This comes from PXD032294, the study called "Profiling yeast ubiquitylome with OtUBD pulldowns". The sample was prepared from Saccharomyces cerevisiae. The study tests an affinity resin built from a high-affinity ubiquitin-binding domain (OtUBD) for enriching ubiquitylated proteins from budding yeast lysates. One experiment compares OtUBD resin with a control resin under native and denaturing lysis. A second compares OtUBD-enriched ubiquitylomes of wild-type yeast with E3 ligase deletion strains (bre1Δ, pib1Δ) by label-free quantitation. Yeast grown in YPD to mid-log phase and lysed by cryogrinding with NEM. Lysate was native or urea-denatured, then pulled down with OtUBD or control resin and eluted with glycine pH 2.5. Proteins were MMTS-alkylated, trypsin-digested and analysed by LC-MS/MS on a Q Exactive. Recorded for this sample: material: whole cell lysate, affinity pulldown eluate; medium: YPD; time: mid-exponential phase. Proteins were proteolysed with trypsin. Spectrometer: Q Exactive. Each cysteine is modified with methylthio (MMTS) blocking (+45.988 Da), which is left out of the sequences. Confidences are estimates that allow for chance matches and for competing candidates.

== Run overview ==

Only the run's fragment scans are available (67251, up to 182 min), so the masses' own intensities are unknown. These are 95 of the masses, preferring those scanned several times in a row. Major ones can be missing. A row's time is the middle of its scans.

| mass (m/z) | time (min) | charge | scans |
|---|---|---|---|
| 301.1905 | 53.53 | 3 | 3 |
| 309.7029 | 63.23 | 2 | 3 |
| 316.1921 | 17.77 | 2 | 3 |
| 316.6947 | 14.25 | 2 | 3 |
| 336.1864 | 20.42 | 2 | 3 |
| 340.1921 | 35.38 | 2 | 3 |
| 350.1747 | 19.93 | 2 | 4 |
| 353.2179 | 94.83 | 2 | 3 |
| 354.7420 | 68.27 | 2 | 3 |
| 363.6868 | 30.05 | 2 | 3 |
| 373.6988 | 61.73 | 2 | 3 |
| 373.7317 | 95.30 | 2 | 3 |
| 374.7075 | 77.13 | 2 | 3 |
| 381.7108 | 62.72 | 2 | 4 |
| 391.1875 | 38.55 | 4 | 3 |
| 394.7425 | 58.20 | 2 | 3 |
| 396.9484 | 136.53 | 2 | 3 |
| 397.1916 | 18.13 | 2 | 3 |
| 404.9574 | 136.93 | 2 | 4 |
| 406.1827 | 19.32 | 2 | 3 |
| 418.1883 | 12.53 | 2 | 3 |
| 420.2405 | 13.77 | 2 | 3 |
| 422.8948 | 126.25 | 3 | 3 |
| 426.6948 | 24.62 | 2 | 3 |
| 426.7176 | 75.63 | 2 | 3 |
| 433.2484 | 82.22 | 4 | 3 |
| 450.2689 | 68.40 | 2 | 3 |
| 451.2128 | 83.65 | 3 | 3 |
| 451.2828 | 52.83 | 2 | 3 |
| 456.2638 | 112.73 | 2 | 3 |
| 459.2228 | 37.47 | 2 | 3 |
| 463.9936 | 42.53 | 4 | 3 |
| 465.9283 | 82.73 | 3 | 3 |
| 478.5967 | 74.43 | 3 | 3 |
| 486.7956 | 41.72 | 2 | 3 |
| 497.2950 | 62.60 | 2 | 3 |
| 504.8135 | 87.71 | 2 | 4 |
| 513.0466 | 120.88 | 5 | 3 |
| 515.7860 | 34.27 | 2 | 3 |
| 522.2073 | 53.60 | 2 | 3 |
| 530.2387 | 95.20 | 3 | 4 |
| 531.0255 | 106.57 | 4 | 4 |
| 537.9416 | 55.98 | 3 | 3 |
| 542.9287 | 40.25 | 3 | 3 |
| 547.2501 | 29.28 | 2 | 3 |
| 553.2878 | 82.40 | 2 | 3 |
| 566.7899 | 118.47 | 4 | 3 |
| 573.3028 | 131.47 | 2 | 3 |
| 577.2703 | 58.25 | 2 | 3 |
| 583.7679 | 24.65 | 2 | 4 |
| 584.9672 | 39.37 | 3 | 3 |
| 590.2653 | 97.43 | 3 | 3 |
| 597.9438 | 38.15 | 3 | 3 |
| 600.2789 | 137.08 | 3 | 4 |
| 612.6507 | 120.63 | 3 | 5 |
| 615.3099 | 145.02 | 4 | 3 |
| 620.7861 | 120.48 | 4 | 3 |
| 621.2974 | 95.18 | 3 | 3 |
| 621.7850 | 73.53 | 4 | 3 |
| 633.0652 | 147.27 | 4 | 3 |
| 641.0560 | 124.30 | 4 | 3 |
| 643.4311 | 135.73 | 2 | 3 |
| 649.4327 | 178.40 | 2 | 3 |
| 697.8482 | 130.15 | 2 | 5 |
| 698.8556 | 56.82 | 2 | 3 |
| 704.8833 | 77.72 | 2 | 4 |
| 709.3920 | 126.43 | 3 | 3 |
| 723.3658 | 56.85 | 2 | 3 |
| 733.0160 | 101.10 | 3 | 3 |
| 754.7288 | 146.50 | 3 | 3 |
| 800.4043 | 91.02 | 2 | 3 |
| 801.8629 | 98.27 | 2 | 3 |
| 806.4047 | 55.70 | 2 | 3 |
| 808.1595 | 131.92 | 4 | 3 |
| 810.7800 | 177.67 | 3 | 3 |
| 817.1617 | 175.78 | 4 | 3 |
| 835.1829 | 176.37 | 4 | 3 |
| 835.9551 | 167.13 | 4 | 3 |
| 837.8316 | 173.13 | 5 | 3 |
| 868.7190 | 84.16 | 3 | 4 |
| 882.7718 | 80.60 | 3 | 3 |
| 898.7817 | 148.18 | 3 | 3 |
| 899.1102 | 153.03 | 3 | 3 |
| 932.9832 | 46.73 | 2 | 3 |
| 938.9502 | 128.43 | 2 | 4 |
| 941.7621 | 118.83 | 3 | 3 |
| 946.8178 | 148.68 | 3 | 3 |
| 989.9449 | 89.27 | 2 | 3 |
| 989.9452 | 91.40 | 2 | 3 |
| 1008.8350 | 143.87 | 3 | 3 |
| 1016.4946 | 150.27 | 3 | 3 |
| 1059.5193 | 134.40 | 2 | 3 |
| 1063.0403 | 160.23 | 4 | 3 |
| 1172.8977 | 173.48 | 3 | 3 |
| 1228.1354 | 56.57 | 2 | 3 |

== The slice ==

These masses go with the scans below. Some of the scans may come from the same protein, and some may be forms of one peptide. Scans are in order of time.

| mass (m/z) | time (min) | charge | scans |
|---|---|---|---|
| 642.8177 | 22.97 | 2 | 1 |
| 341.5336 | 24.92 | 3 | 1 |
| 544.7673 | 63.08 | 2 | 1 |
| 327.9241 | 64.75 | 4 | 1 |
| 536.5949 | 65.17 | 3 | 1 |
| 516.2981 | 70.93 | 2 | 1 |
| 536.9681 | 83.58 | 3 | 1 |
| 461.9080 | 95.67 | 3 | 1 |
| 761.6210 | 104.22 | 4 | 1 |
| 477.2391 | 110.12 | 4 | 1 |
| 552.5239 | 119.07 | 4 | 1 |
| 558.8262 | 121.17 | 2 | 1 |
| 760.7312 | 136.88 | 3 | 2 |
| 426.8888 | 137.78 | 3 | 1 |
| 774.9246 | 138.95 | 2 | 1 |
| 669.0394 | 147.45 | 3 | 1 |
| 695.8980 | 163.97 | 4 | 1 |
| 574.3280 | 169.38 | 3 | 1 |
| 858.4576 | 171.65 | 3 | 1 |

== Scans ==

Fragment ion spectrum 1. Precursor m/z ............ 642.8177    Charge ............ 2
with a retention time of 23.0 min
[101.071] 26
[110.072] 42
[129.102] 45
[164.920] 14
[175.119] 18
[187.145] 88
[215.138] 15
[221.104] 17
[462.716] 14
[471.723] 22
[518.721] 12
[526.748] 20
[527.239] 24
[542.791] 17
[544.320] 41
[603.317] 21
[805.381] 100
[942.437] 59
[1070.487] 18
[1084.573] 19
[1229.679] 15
Proposed peptide: TIQHSDSQVNR
Reliability: 99%
Source protein: Target of rapamycin complex subunit LST8 (LST8, P41318)
Peak identities:
  805.381 y7
  187.145 a2
  942.437 y8
  110.072 immonium H
  101.071 immonium Q
  527.239 y9-NH3++
  471.723 y8++
  603.317 y5
  526.748 y9-H2O++
  1070.487 y9
  175.119 y1
  215.138 b2
  462.716 y8-H2O++

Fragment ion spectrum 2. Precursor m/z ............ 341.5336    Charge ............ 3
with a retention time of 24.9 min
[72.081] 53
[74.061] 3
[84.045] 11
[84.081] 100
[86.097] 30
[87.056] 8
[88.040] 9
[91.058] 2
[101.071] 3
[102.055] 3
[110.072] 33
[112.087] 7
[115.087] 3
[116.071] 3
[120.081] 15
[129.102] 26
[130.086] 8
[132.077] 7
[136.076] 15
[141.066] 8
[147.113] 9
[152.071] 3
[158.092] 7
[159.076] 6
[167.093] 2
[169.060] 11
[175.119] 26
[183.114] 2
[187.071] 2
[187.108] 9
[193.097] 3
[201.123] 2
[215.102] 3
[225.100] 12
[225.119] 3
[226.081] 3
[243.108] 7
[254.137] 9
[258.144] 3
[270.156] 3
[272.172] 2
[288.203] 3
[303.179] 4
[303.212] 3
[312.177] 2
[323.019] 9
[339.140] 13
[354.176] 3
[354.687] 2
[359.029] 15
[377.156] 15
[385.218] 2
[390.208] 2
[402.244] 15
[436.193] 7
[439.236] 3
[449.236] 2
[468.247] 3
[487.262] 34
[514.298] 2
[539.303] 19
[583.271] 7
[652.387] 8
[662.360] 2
Proposed peptide: KNQLHNLR
Reliability: 99%
Source protein: Initiation-specific alpha-1,6-mannosyltransferase (OCH1, P31755)
Peak identities:
  84.081 immonium K-NH3
  110.072 immonium H
  86.097 immonium L/I
  175.119 y1
  539.303 y4
  402.244 y3
  84.045 immonium Q-NH3
  652.387 y5
  87.056 immonium N
  112.087 immonium R-NH3
  158.092 y1-NH3
  288.203 y2
  270.156 y4++
  101.071 immonium Q
  354.176 b3-NH3
  439.236 y7-NH3++
  385.218 y3-NH3

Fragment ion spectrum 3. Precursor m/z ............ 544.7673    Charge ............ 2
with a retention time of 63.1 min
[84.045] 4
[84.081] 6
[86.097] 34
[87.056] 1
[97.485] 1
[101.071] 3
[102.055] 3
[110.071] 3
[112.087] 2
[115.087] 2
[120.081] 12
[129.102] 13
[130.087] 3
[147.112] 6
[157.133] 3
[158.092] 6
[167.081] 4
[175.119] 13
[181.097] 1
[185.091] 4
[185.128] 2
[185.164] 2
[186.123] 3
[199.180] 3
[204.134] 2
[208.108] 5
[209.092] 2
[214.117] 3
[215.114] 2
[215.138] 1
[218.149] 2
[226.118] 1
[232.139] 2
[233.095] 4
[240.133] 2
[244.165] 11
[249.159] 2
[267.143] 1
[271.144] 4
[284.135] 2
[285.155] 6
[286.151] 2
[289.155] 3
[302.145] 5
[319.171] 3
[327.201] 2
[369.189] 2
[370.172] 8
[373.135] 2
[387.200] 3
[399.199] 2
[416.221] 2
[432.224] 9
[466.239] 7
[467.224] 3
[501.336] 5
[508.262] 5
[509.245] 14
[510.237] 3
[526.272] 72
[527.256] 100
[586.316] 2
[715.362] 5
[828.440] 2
Proposed peptide: EMIEDQVPK
Reliability: 99%
Source protein: Dynamin-related protein DNM1 (DNM1, P54861)
Peak identities:
  86.097 immonium L/I
  129.102 y1-H2O
  244.165 y2
  84.081 immonium K-NH3
  147.112 y1
  285.155 y5-NH3++
  715.362 y6
  233.095 a2
  84.045 immonium E-H2O
  101.071 immonium Q
  102.055 a1
  130.087 y1-NH3
  828.440 y7
  586.316 y5

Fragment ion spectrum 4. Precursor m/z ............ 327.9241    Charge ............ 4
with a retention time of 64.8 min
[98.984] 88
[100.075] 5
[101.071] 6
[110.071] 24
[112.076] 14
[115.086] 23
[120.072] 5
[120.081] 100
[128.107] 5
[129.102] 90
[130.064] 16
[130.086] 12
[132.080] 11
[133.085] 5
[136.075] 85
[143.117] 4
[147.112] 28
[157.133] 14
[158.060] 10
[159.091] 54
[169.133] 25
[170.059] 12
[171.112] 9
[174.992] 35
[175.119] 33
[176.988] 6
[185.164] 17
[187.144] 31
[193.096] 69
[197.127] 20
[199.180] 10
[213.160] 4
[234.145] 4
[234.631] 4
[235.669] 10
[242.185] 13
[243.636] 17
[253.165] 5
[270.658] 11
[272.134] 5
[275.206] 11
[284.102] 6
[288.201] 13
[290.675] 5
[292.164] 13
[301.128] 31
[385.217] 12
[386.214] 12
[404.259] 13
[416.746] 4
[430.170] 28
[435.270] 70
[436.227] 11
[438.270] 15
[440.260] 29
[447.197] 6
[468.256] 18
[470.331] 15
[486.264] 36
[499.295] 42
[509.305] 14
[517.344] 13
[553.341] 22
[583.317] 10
Proposed peptide: YHEIWAAYKK
Reliability: 99%
Source protein: Ribonucleoside-diphosphate reductase small chain 2 (RNR4, P49723)
Peak identities:
  129.102 y1-H2O
  136.075 immonium Y
  159.091 immonium W
  301.128 b2
  440.260 y7++
  430.170 b3
  147.112 y1
  110.071 immonium H
  438.270 y3
  509.305 y4
  130.086 y1-NH3
  275.206 y2
  290.675 y5++
  272.134 b4++

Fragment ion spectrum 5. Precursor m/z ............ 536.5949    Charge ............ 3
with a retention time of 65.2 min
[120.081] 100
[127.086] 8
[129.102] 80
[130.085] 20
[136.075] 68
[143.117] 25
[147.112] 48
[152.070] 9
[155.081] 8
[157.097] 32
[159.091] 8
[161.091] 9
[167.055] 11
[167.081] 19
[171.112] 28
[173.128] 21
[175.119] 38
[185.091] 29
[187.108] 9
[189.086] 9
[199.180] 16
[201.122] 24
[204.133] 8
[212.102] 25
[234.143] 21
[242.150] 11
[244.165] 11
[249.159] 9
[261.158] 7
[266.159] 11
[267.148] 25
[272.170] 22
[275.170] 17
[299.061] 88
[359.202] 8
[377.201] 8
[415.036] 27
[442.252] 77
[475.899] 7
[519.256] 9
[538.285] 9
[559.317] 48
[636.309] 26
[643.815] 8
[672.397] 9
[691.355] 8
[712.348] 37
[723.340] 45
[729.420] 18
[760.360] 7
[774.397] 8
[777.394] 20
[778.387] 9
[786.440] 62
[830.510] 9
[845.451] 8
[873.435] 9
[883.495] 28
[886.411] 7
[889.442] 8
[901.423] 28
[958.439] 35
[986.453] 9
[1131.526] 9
Proposed peptide: SPHRPFYSTSSWR
Reliability: 99%
Source protein: Maintenance of telomere capping protein 5 (MTC5, Q03897)
Peak identities:
  120.081 immonium F
  136.075 immonium Y
  723.340 y6
  175.119 y1
  712.348 y11++
  157.097 a2
  185.091 b2
  636.309 y5
  167.081 b2-H2O
  538.285 internal-HRPF
  159.091 immonium W
  643.815 y10++
  886.411 y7

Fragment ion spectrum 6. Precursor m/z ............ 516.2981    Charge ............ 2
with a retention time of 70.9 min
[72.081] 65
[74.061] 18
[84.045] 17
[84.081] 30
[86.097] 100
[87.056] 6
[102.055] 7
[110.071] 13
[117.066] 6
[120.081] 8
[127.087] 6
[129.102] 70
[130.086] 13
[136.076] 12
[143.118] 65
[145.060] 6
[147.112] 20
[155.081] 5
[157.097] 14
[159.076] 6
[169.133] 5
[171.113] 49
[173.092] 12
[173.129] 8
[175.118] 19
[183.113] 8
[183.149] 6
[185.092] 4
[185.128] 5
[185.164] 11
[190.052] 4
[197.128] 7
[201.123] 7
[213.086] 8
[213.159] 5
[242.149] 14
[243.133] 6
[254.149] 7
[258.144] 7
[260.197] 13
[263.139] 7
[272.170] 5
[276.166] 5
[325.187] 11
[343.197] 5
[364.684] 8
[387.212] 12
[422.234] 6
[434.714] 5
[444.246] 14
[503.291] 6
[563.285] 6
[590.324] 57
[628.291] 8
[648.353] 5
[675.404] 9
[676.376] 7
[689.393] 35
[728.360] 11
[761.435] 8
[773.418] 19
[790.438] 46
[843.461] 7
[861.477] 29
Proposed peptide: GLATVSNLTR
Reliability: 99%
Source protein: Aconitate hydratase, mitochondrial (ACO1, P19414)
Peak identities:
  86.097 immonium L/I
  143.118 a2
  72.081 immonium V
  590.324 y5
  171.113 b2
  790.438 y7
  689.393 y6
  861.477 y8
  773.418 y7-NH3
  175.118 y1
  74.061 immonium T
  242.149 b3
  387.212 y7-NH3++
  173.092 internal-AT
  325.187 b4-H2O
  173.129 internal-TV-CO
  183.113 internal-TV-H2O
  201.123 internal-TV
  843.461 y8-H2O
  87.056 immonium N
  503.291 y4
  422.234 y8-H2O++
  276.166 y2
  155.081 internal-AT-H2O
  185.128 internal-LA
  343.197 b4

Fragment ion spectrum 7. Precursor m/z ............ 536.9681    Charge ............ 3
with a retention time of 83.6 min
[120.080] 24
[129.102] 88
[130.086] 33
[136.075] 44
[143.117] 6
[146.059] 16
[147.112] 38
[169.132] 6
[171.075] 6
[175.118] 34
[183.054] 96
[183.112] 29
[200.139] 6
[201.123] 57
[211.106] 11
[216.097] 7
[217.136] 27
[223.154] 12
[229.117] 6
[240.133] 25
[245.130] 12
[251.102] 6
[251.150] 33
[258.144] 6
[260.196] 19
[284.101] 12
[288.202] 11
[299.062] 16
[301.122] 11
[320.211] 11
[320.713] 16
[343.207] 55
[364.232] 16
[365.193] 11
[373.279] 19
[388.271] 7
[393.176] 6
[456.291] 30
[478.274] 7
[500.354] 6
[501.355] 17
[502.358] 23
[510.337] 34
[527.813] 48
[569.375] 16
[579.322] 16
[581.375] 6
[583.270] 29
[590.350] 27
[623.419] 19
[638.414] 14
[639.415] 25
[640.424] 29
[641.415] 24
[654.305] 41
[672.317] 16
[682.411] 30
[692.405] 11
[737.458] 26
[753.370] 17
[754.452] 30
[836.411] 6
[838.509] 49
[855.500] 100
Proposed peptide: EVEKDAVTNIHLLK
Reliability: 99%
Source protein: Vitamin B6 transporter TPN1 (TPN1, P53099)
Peak identities:
  129.102 y1-H2O
  201.123 a2
  838.509 y7
  654.305 b6-H2O
  147.112 y1
  510.337 y4
  130.086 y1-NH3
  583.270 b5-H2O
  737.458 y6
  260.196 y2
  623.419 y5
  373.279 y3
  753.370 b7-H2O
  672.317 b6
  364.232 internal-IHL
  211.106 b2-H2O
  365.193 internal-NIH
  478.274 internal-NIHL
  229.117 b2

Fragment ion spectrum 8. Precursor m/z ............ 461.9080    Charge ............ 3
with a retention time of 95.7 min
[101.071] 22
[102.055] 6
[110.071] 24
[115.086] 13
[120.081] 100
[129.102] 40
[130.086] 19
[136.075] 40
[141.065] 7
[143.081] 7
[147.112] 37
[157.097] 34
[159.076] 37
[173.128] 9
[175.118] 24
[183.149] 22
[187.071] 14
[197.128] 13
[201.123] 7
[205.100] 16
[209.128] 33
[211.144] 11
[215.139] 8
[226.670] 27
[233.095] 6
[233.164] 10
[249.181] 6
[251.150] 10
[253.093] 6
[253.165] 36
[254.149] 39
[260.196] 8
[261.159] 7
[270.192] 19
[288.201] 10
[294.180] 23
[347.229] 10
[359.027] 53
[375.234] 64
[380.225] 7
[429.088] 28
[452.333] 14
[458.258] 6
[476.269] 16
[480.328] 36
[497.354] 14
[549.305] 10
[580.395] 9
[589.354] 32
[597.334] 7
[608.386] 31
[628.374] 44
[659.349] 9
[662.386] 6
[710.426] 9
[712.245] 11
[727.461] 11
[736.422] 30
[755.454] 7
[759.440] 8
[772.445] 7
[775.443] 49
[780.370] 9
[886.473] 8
Proposed peptide: TMELHIIHDFK
Reliability: 99%
Source protein: Riboflavin kinase (FMN1, Q03778)
Peak identities:
  120.081 immonium F
  129.102 y1-H2O
  147.112 y1
  110.071 immonium H
  294.180 y2
  130.086 y1-NH3
  205.100 a2
  659.349 y5
  102.055 immonium E
  233.095 b2
Likely interfering peptide: DAFLESIK, 2+, precursor 461.75. Ions: b2 187.071, y2 260.196, y3 347.229, y4 476.269, y5 589.354, y6 736.422

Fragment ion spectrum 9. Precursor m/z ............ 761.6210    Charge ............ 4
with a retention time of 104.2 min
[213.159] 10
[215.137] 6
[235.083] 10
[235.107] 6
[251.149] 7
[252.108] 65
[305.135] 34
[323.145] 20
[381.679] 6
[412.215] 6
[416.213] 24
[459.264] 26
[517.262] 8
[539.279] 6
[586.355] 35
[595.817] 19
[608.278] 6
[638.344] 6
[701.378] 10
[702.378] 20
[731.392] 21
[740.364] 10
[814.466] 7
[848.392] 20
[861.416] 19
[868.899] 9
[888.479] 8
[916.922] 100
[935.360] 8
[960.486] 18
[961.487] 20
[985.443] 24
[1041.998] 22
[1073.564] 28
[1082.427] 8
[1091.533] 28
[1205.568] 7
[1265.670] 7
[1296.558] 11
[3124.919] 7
Proposed peptide: HNAPVNEVVIHPNQGELISCDRDGNIR isolated at M+1
Reliability: 90%
Source protein: Target of rapamycin complex subunit LST8 (LST8, P41318)
Peak identities:
  916.922 y16++
  252.108 b2
  305.135 b3-H2O
  1091.533 y19++
  1073.564 b10
  459.264 y4
  985.443 y17++
  1041.998 y18++
  323.145 b3
  961.487 b9 isotope
  861.416 b8
  960.486 b9
  213.159 internal-VI
  235.083 b2-NH3
  517.262 b14+++
  1205.568 y21++
  251.149 internal-IH
  638.344 internal-PVNEVV
  539.279 internal-PVNEV
  381.679 b7++

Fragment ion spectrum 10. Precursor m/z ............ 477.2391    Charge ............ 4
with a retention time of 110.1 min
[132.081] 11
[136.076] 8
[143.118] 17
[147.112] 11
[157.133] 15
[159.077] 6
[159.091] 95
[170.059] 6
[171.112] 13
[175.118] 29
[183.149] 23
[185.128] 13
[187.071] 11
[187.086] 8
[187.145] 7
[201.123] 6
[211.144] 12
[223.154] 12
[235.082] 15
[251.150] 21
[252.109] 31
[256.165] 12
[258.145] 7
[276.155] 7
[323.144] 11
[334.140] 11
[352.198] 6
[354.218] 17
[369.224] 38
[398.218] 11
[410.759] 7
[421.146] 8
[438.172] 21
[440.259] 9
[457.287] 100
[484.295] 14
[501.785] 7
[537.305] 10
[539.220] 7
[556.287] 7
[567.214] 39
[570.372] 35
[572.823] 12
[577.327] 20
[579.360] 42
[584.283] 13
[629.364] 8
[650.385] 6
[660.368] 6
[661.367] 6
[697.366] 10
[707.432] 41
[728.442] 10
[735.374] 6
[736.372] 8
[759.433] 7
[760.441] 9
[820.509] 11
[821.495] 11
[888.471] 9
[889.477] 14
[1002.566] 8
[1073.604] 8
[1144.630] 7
Proposed peptide: NHADEWGEFLHIPGKR
Reliability: 99%
Source protein: Dynamin-related protein DNM1 (DNM1, P54861)
Peak identities:
  457.287 y4
  159.091 immonium W
  707.432 y6
  567.214 b5
  570.372 y5
  252.109 b2
  175.118 y1
  183.149 internal-IP-CO
  438.172 b4
  251.150 internal-LH
  577.327 y10++
  354.218 y6++
  235.082 b2-NH3
  484.295 y8++
  211.144 internal-IP
  223.154 internal-LH-CO
  323.144 b3
  334.140 internal-GEF
  398.218 internal-FLH
  820.509 y7
  187.071 internal-AD
  440.259 y4-NH3
  421.146 b4-NH3
  410.759 y7++
  539.220 a5
  661.367 y11-H2O++
  159.077 internal-AD-CO

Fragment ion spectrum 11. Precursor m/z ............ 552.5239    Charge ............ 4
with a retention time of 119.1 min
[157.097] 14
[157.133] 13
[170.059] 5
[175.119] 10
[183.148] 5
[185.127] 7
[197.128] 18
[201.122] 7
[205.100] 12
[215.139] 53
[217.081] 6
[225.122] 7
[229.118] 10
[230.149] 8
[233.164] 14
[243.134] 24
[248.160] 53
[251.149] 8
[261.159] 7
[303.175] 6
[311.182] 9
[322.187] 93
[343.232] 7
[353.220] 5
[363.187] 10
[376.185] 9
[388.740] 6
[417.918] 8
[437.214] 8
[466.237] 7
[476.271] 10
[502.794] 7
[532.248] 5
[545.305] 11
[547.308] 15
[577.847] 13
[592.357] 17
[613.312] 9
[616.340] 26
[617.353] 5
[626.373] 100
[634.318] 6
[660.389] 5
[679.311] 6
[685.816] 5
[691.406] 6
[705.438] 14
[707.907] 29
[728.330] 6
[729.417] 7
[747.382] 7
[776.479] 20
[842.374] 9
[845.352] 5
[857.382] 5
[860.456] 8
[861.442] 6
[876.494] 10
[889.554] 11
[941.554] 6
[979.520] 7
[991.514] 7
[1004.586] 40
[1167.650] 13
Proposed peptide: TMELHIIHDFKNDFYGAR
Reliability: 90%
Source protein: Riboflavin kinase (FMN1, Q03778)
Peak identities:
  205.100 a2
  175.119 y1
  363.187 b6++
  842.374 y7
  613.312 y5
  466.237 y4
  728.330 y6
  303.175 y3

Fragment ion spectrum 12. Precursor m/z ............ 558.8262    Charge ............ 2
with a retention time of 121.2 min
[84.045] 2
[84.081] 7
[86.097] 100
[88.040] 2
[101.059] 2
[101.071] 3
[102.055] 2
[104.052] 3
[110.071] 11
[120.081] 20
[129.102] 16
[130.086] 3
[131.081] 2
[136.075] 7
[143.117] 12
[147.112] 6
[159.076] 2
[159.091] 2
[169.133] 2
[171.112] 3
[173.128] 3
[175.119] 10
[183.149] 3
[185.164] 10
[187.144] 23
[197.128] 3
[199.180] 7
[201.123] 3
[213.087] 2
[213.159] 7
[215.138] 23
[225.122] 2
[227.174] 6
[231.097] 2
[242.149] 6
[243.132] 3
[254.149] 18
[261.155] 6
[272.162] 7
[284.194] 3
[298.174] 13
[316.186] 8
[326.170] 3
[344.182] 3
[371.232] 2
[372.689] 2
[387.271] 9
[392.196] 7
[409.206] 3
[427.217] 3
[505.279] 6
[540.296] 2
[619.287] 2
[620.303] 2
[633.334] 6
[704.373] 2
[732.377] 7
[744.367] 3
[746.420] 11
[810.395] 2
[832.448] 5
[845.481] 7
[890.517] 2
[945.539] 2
Proposed peptide: ASLVLQLMNK
Reliability: 99%
Source protein: Dynamin-related protein DNM1 (DNM1, P54861)
Peak identities:
  86.097 immonium L/I
  254.149 b3-H2O
  129.102 y1-H2O
  746.420 y6
  185.164 internal-LV-CO
  845.481 y7
  272.162 b3
  84.081 immonium K-NH3
  213.159 internal-LV
  392.196 y3
  261.155 y2
  633.334 y5
  242.149 internal-LQ
  147.112 y1
  505.279 y4
  201.123 internal-SL
  173.128 internal-SL-CO
  101.071 immonium Q
  130.086 y1-NH3
  104.052 immonium M
  159.076 b2
  84.045 immonium Q-NH3
  131.081 a2
  371.232 b4

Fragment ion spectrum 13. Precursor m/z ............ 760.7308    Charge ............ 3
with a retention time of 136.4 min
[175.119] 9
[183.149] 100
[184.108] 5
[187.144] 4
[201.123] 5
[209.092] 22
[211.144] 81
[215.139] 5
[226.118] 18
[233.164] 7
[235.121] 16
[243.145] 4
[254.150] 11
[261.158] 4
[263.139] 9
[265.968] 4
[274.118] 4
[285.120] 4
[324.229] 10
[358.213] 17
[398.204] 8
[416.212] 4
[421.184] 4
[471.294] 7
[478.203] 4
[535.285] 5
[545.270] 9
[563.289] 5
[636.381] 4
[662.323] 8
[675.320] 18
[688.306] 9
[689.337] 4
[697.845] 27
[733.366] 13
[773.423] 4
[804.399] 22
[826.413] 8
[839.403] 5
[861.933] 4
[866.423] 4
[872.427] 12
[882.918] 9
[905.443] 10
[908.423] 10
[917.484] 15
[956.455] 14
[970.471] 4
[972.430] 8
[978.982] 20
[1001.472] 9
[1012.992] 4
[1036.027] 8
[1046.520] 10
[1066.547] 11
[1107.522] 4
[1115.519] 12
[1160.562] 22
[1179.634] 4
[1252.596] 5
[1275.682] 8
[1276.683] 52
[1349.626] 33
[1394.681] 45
Proposed peptide: not identified

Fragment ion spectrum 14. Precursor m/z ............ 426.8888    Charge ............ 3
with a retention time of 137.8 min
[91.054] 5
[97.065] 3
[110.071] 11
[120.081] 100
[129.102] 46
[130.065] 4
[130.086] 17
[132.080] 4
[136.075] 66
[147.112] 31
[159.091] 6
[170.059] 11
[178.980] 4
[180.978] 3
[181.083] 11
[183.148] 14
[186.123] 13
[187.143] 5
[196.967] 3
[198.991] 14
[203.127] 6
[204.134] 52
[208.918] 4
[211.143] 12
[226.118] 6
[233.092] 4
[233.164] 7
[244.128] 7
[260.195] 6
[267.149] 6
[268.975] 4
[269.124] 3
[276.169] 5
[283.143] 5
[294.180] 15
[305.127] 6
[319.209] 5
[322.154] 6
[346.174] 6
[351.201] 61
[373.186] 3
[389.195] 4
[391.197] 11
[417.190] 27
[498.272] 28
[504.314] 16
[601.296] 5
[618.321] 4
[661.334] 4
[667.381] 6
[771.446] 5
Proposed peptide: DKFLNYFFGK
Reliability: 99%
Source protein: Dynamin-related protein DNM1 (DNM1, P54861)
Peak identities:
  120.081 immonium F
  136.075 immonium Y
  351.201 y3
  204.134 y2
  129.102 y1-H2O
  147.112 y1
  498.272 y4
  130.086 y1-NH3
  186.123 y2-H2O
  391.197 b3
  244.128 b2
  226.118 b2-H2O
  601.296 b5-NH3
  276.169 internal-KF
  618.321 b5
  661.334 y5
  373.186 b3-H2O

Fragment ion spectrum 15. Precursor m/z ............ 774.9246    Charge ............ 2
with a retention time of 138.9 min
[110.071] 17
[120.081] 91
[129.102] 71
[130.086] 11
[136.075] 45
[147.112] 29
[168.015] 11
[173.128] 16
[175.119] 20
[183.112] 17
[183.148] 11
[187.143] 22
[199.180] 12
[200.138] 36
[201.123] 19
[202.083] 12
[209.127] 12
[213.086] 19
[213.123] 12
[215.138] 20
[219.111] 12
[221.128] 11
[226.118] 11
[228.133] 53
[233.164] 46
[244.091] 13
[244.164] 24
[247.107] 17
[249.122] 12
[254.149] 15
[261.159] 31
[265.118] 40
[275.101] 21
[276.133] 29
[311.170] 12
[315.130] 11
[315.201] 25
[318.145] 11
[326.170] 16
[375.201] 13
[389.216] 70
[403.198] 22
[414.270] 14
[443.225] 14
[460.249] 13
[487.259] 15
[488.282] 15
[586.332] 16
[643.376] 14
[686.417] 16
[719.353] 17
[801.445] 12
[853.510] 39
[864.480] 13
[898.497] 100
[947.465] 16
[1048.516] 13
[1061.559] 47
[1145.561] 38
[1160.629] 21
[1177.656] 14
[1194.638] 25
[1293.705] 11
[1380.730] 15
Proposed peptide: LFQVYPDLLQNAK
Reliability: 99%
Source protein: Vacuolar morphogenesis protein 6 (VAM6, Q07468)
Peak identities:
  898.497 y8
  120.081 immonium F
  129.102 y1-H2O
  389.216 b3
  1061.559 y9
  233.164 a2
  136.075 immonium Y
  200.138 y2-H2O
  261.159 b2
  147.112 y1
  1160.629 y10
  201.123 y2-NH3
  686.417 y6
  326.170 internal-PDL
  488.282 b4
  443.225 y4-NH3
  375.201 internal-FQV
  460.249 y4
  801.445 y7
  130.086 y1-NH3

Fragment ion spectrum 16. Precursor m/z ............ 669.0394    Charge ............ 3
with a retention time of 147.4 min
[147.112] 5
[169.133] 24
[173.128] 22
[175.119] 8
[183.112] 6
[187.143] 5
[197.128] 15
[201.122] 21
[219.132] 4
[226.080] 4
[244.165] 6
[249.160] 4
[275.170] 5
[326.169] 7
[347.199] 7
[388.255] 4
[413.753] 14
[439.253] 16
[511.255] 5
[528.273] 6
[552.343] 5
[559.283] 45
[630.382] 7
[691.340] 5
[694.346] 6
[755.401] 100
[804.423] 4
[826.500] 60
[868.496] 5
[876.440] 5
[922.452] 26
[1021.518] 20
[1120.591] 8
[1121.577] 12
Proposed peptide: SLNNVYLSSSIPVELIQK isolated at M+1
Reliability: 99%
Source protein: tRNA 2'-phosphotransferase (TPT1, Q12272)
Peak identities:
  826.500 y7
  173.128 a2
  201.122 b2
  439.253 internal-IPVE
  413.753 y7++
  326.169 internal-PVE
  630.382 y5
  528.273 b5
  183.112 b2-H2O
  511.255 b5-NH3
  691.340 b6
  275.170 y2
  147.112 y1
  804.423 b7
  388.255 y3

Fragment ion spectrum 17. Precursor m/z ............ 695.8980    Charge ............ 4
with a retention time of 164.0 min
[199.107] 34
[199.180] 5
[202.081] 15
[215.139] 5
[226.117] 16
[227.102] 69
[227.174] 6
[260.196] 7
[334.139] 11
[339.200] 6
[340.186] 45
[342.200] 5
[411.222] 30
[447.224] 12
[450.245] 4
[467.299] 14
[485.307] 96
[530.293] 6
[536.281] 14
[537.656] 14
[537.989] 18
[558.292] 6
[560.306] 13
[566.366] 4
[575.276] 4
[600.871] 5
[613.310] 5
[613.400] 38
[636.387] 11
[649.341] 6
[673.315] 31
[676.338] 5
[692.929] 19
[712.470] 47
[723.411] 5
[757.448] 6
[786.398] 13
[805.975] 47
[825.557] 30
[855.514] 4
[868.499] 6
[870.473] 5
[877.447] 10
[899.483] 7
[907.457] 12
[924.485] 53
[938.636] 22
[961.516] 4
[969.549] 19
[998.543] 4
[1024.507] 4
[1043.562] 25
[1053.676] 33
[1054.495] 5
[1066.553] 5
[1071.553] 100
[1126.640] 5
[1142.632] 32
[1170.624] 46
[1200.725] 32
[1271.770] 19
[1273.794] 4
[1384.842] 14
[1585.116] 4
Proposed peptide: NSTGPRPTLFVPELAFDLLVKPQIK
Reliability: 99%
Source protein: Dynamin-related protein DNM1 (DNM1, P54861)
Peak identities:
  1071.553 b10
  485.307 y4
  227.102 internal-PE
  924.485 b9
  712.470 y6
  805.975 y14++
  1170.624 b11
  340.186 internal-PEL
  613.400 y5
  199.107 internal-PT
  1142.632 a11
  1200.725 y10
  673.315 internal-PELAFD
  825.557 y7
  411.222 internal-PELA
  1043.562 a10
  938.636 y8
  692.929 y12++
  1271.770 y11
  537.989 y14+++ isotope
  226.117 internal-PQ
  202.081 b2
  536.281 b10++
  537.656 y14+++
  1384.842 y12
  467.299 y4-H2O
  907.457 b9-NH3
  447.224 internal-LAFD
  334.139 internal-AFD
  636.387 y11++
  260.196 y2
  227.174 internal-LL
  339.200 internal-PQI
  757.448 y13++
  558.292 internal-PELAF
  215.139 internal-TL
  199.180 internal-LL-CO
  600.871 y10++
  613.310 b6
  342.200 internal-DLL
  855.514 y15++

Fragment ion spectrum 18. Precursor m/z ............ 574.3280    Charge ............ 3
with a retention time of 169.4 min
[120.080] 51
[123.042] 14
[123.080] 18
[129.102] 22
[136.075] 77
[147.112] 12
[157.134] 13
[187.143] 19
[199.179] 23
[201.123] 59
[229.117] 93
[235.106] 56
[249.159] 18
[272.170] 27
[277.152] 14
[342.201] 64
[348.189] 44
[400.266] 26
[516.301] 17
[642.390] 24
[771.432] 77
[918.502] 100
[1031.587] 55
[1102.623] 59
Proposed peptide: IDLLYALFEELKPR isolated at M+1
Reliability: 99%
Source protein: mRNA transport regulator MTR10 (MTR10, Q99189)
Peak identities:
  918.502 y7
  229.117 b2
  136.075 immonium Y
  771.432 y6
  342.201 b3
  1102.623 y9
  201.123 a2
  235.106 internal-YA
  1031.587 y8
  120.080 immonium F
  348.189 internal-LYA
  272.170 y2
  400.266 y3
  642.390 y5
  249.159 internal-LY-CO
  516.301 y8++
  277.152 internal-LY

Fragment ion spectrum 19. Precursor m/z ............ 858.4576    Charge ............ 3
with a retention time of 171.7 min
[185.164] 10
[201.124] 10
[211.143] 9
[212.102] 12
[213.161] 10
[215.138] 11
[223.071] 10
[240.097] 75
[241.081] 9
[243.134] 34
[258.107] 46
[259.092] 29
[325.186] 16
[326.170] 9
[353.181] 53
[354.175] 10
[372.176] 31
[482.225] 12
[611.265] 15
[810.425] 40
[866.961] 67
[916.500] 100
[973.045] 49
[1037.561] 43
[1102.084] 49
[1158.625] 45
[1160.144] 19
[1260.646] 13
Proposed peptide: EQLEEIVLTLQNTLESFAPSRR
Reliability: 90%
Source protein: IMP-specific 5'-nucleotidase 1 (ISN1, Q99312)
Peak identities:
  916.500 y16++
  240.097 b2-H2O
  866.961 y15++
  353.181 b3-H2O
  1102.084 y19++
  973.045 y17++
  258.107 b2
  1158.625 y20++
  1037.561 y18++
  810.425 y14++
  243.134 internal-LE
  372.176 internal-LEE
  259.092 internal-EE
  611.265 b5-H2O
  482.225 b4-H2O
  215.138 internal-LT
  185.164 internal-IV-CO
  213.161 internal-IV
  241.081 b2-NH3

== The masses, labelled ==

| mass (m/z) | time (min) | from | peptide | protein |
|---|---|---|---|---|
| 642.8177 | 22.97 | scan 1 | TIQHSDSQVNR | LST8 |
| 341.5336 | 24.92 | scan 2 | KNQLHNLR | OCH1 |
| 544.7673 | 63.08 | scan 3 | EMIEDQVPK | DNM1 |
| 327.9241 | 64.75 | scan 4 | YHEIWAAYKK | RNR4 |
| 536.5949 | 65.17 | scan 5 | SPHRPFYSTSSWR | MTC5 |
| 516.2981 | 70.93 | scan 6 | GLATVSNLTR | ACO1 |
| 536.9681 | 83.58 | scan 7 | EVEKDAVTNIHLLK | TPN1 |
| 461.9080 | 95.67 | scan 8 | TMELHIIHDFK | FMN1 |
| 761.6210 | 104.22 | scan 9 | HNAPVNEVVIHPNQGELISCDRDGNIR isolated at M+1 | LST8 |
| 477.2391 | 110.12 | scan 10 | NHADEWGEFLHIPGKR | DNM1 |
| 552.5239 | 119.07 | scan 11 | TMELHIIHDFKNDFYGAR | FMN1 |
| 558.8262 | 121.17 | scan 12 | ASLVLQLMNK | DNM1 |
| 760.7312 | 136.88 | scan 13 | unassigned | - |
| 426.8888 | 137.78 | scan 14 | DKFLNYFFGK | DNM1 |
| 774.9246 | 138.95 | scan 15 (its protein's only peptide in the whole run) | LFQVYPDLLQNAK | VAM6 (rests on one peptide) |
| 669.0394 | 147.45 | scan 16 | SLNNVYLSSSIPVELIQK isolated at M+1 | TPT1 |
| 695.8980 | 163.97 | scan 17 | NSTGPRPTLFVPELAFDLLVKPQIK | DNM1 |
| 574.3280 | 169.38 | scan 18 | IDLLYALFEELKPR isolated at M+1 | MTR10 |
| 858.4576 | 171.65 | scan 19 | EQLEEIVLTLQNTLESFAPSRR | ISN1 |

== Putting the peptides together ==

- Scans 1 and 9: 2 peptides of Target of rapamycin complex subunit LST8 (LST8, P41318). These scans cover residues 27-37 and 115-141 of its 303 residues.
- Scans 3, 10, 12, 14 and 17: 5 peptides of Dynamin-related protein DNM1 (DNM1, P54861). These scans cover residues 114-129, 365-374, 433-457, 604-613 and 686-694 of its 757 residues.
- Scans 8 and 11: 2 peptides of Riboflavin kinase (FMN1, Q03778). These scans cover residues 153-170 of its 218 residues.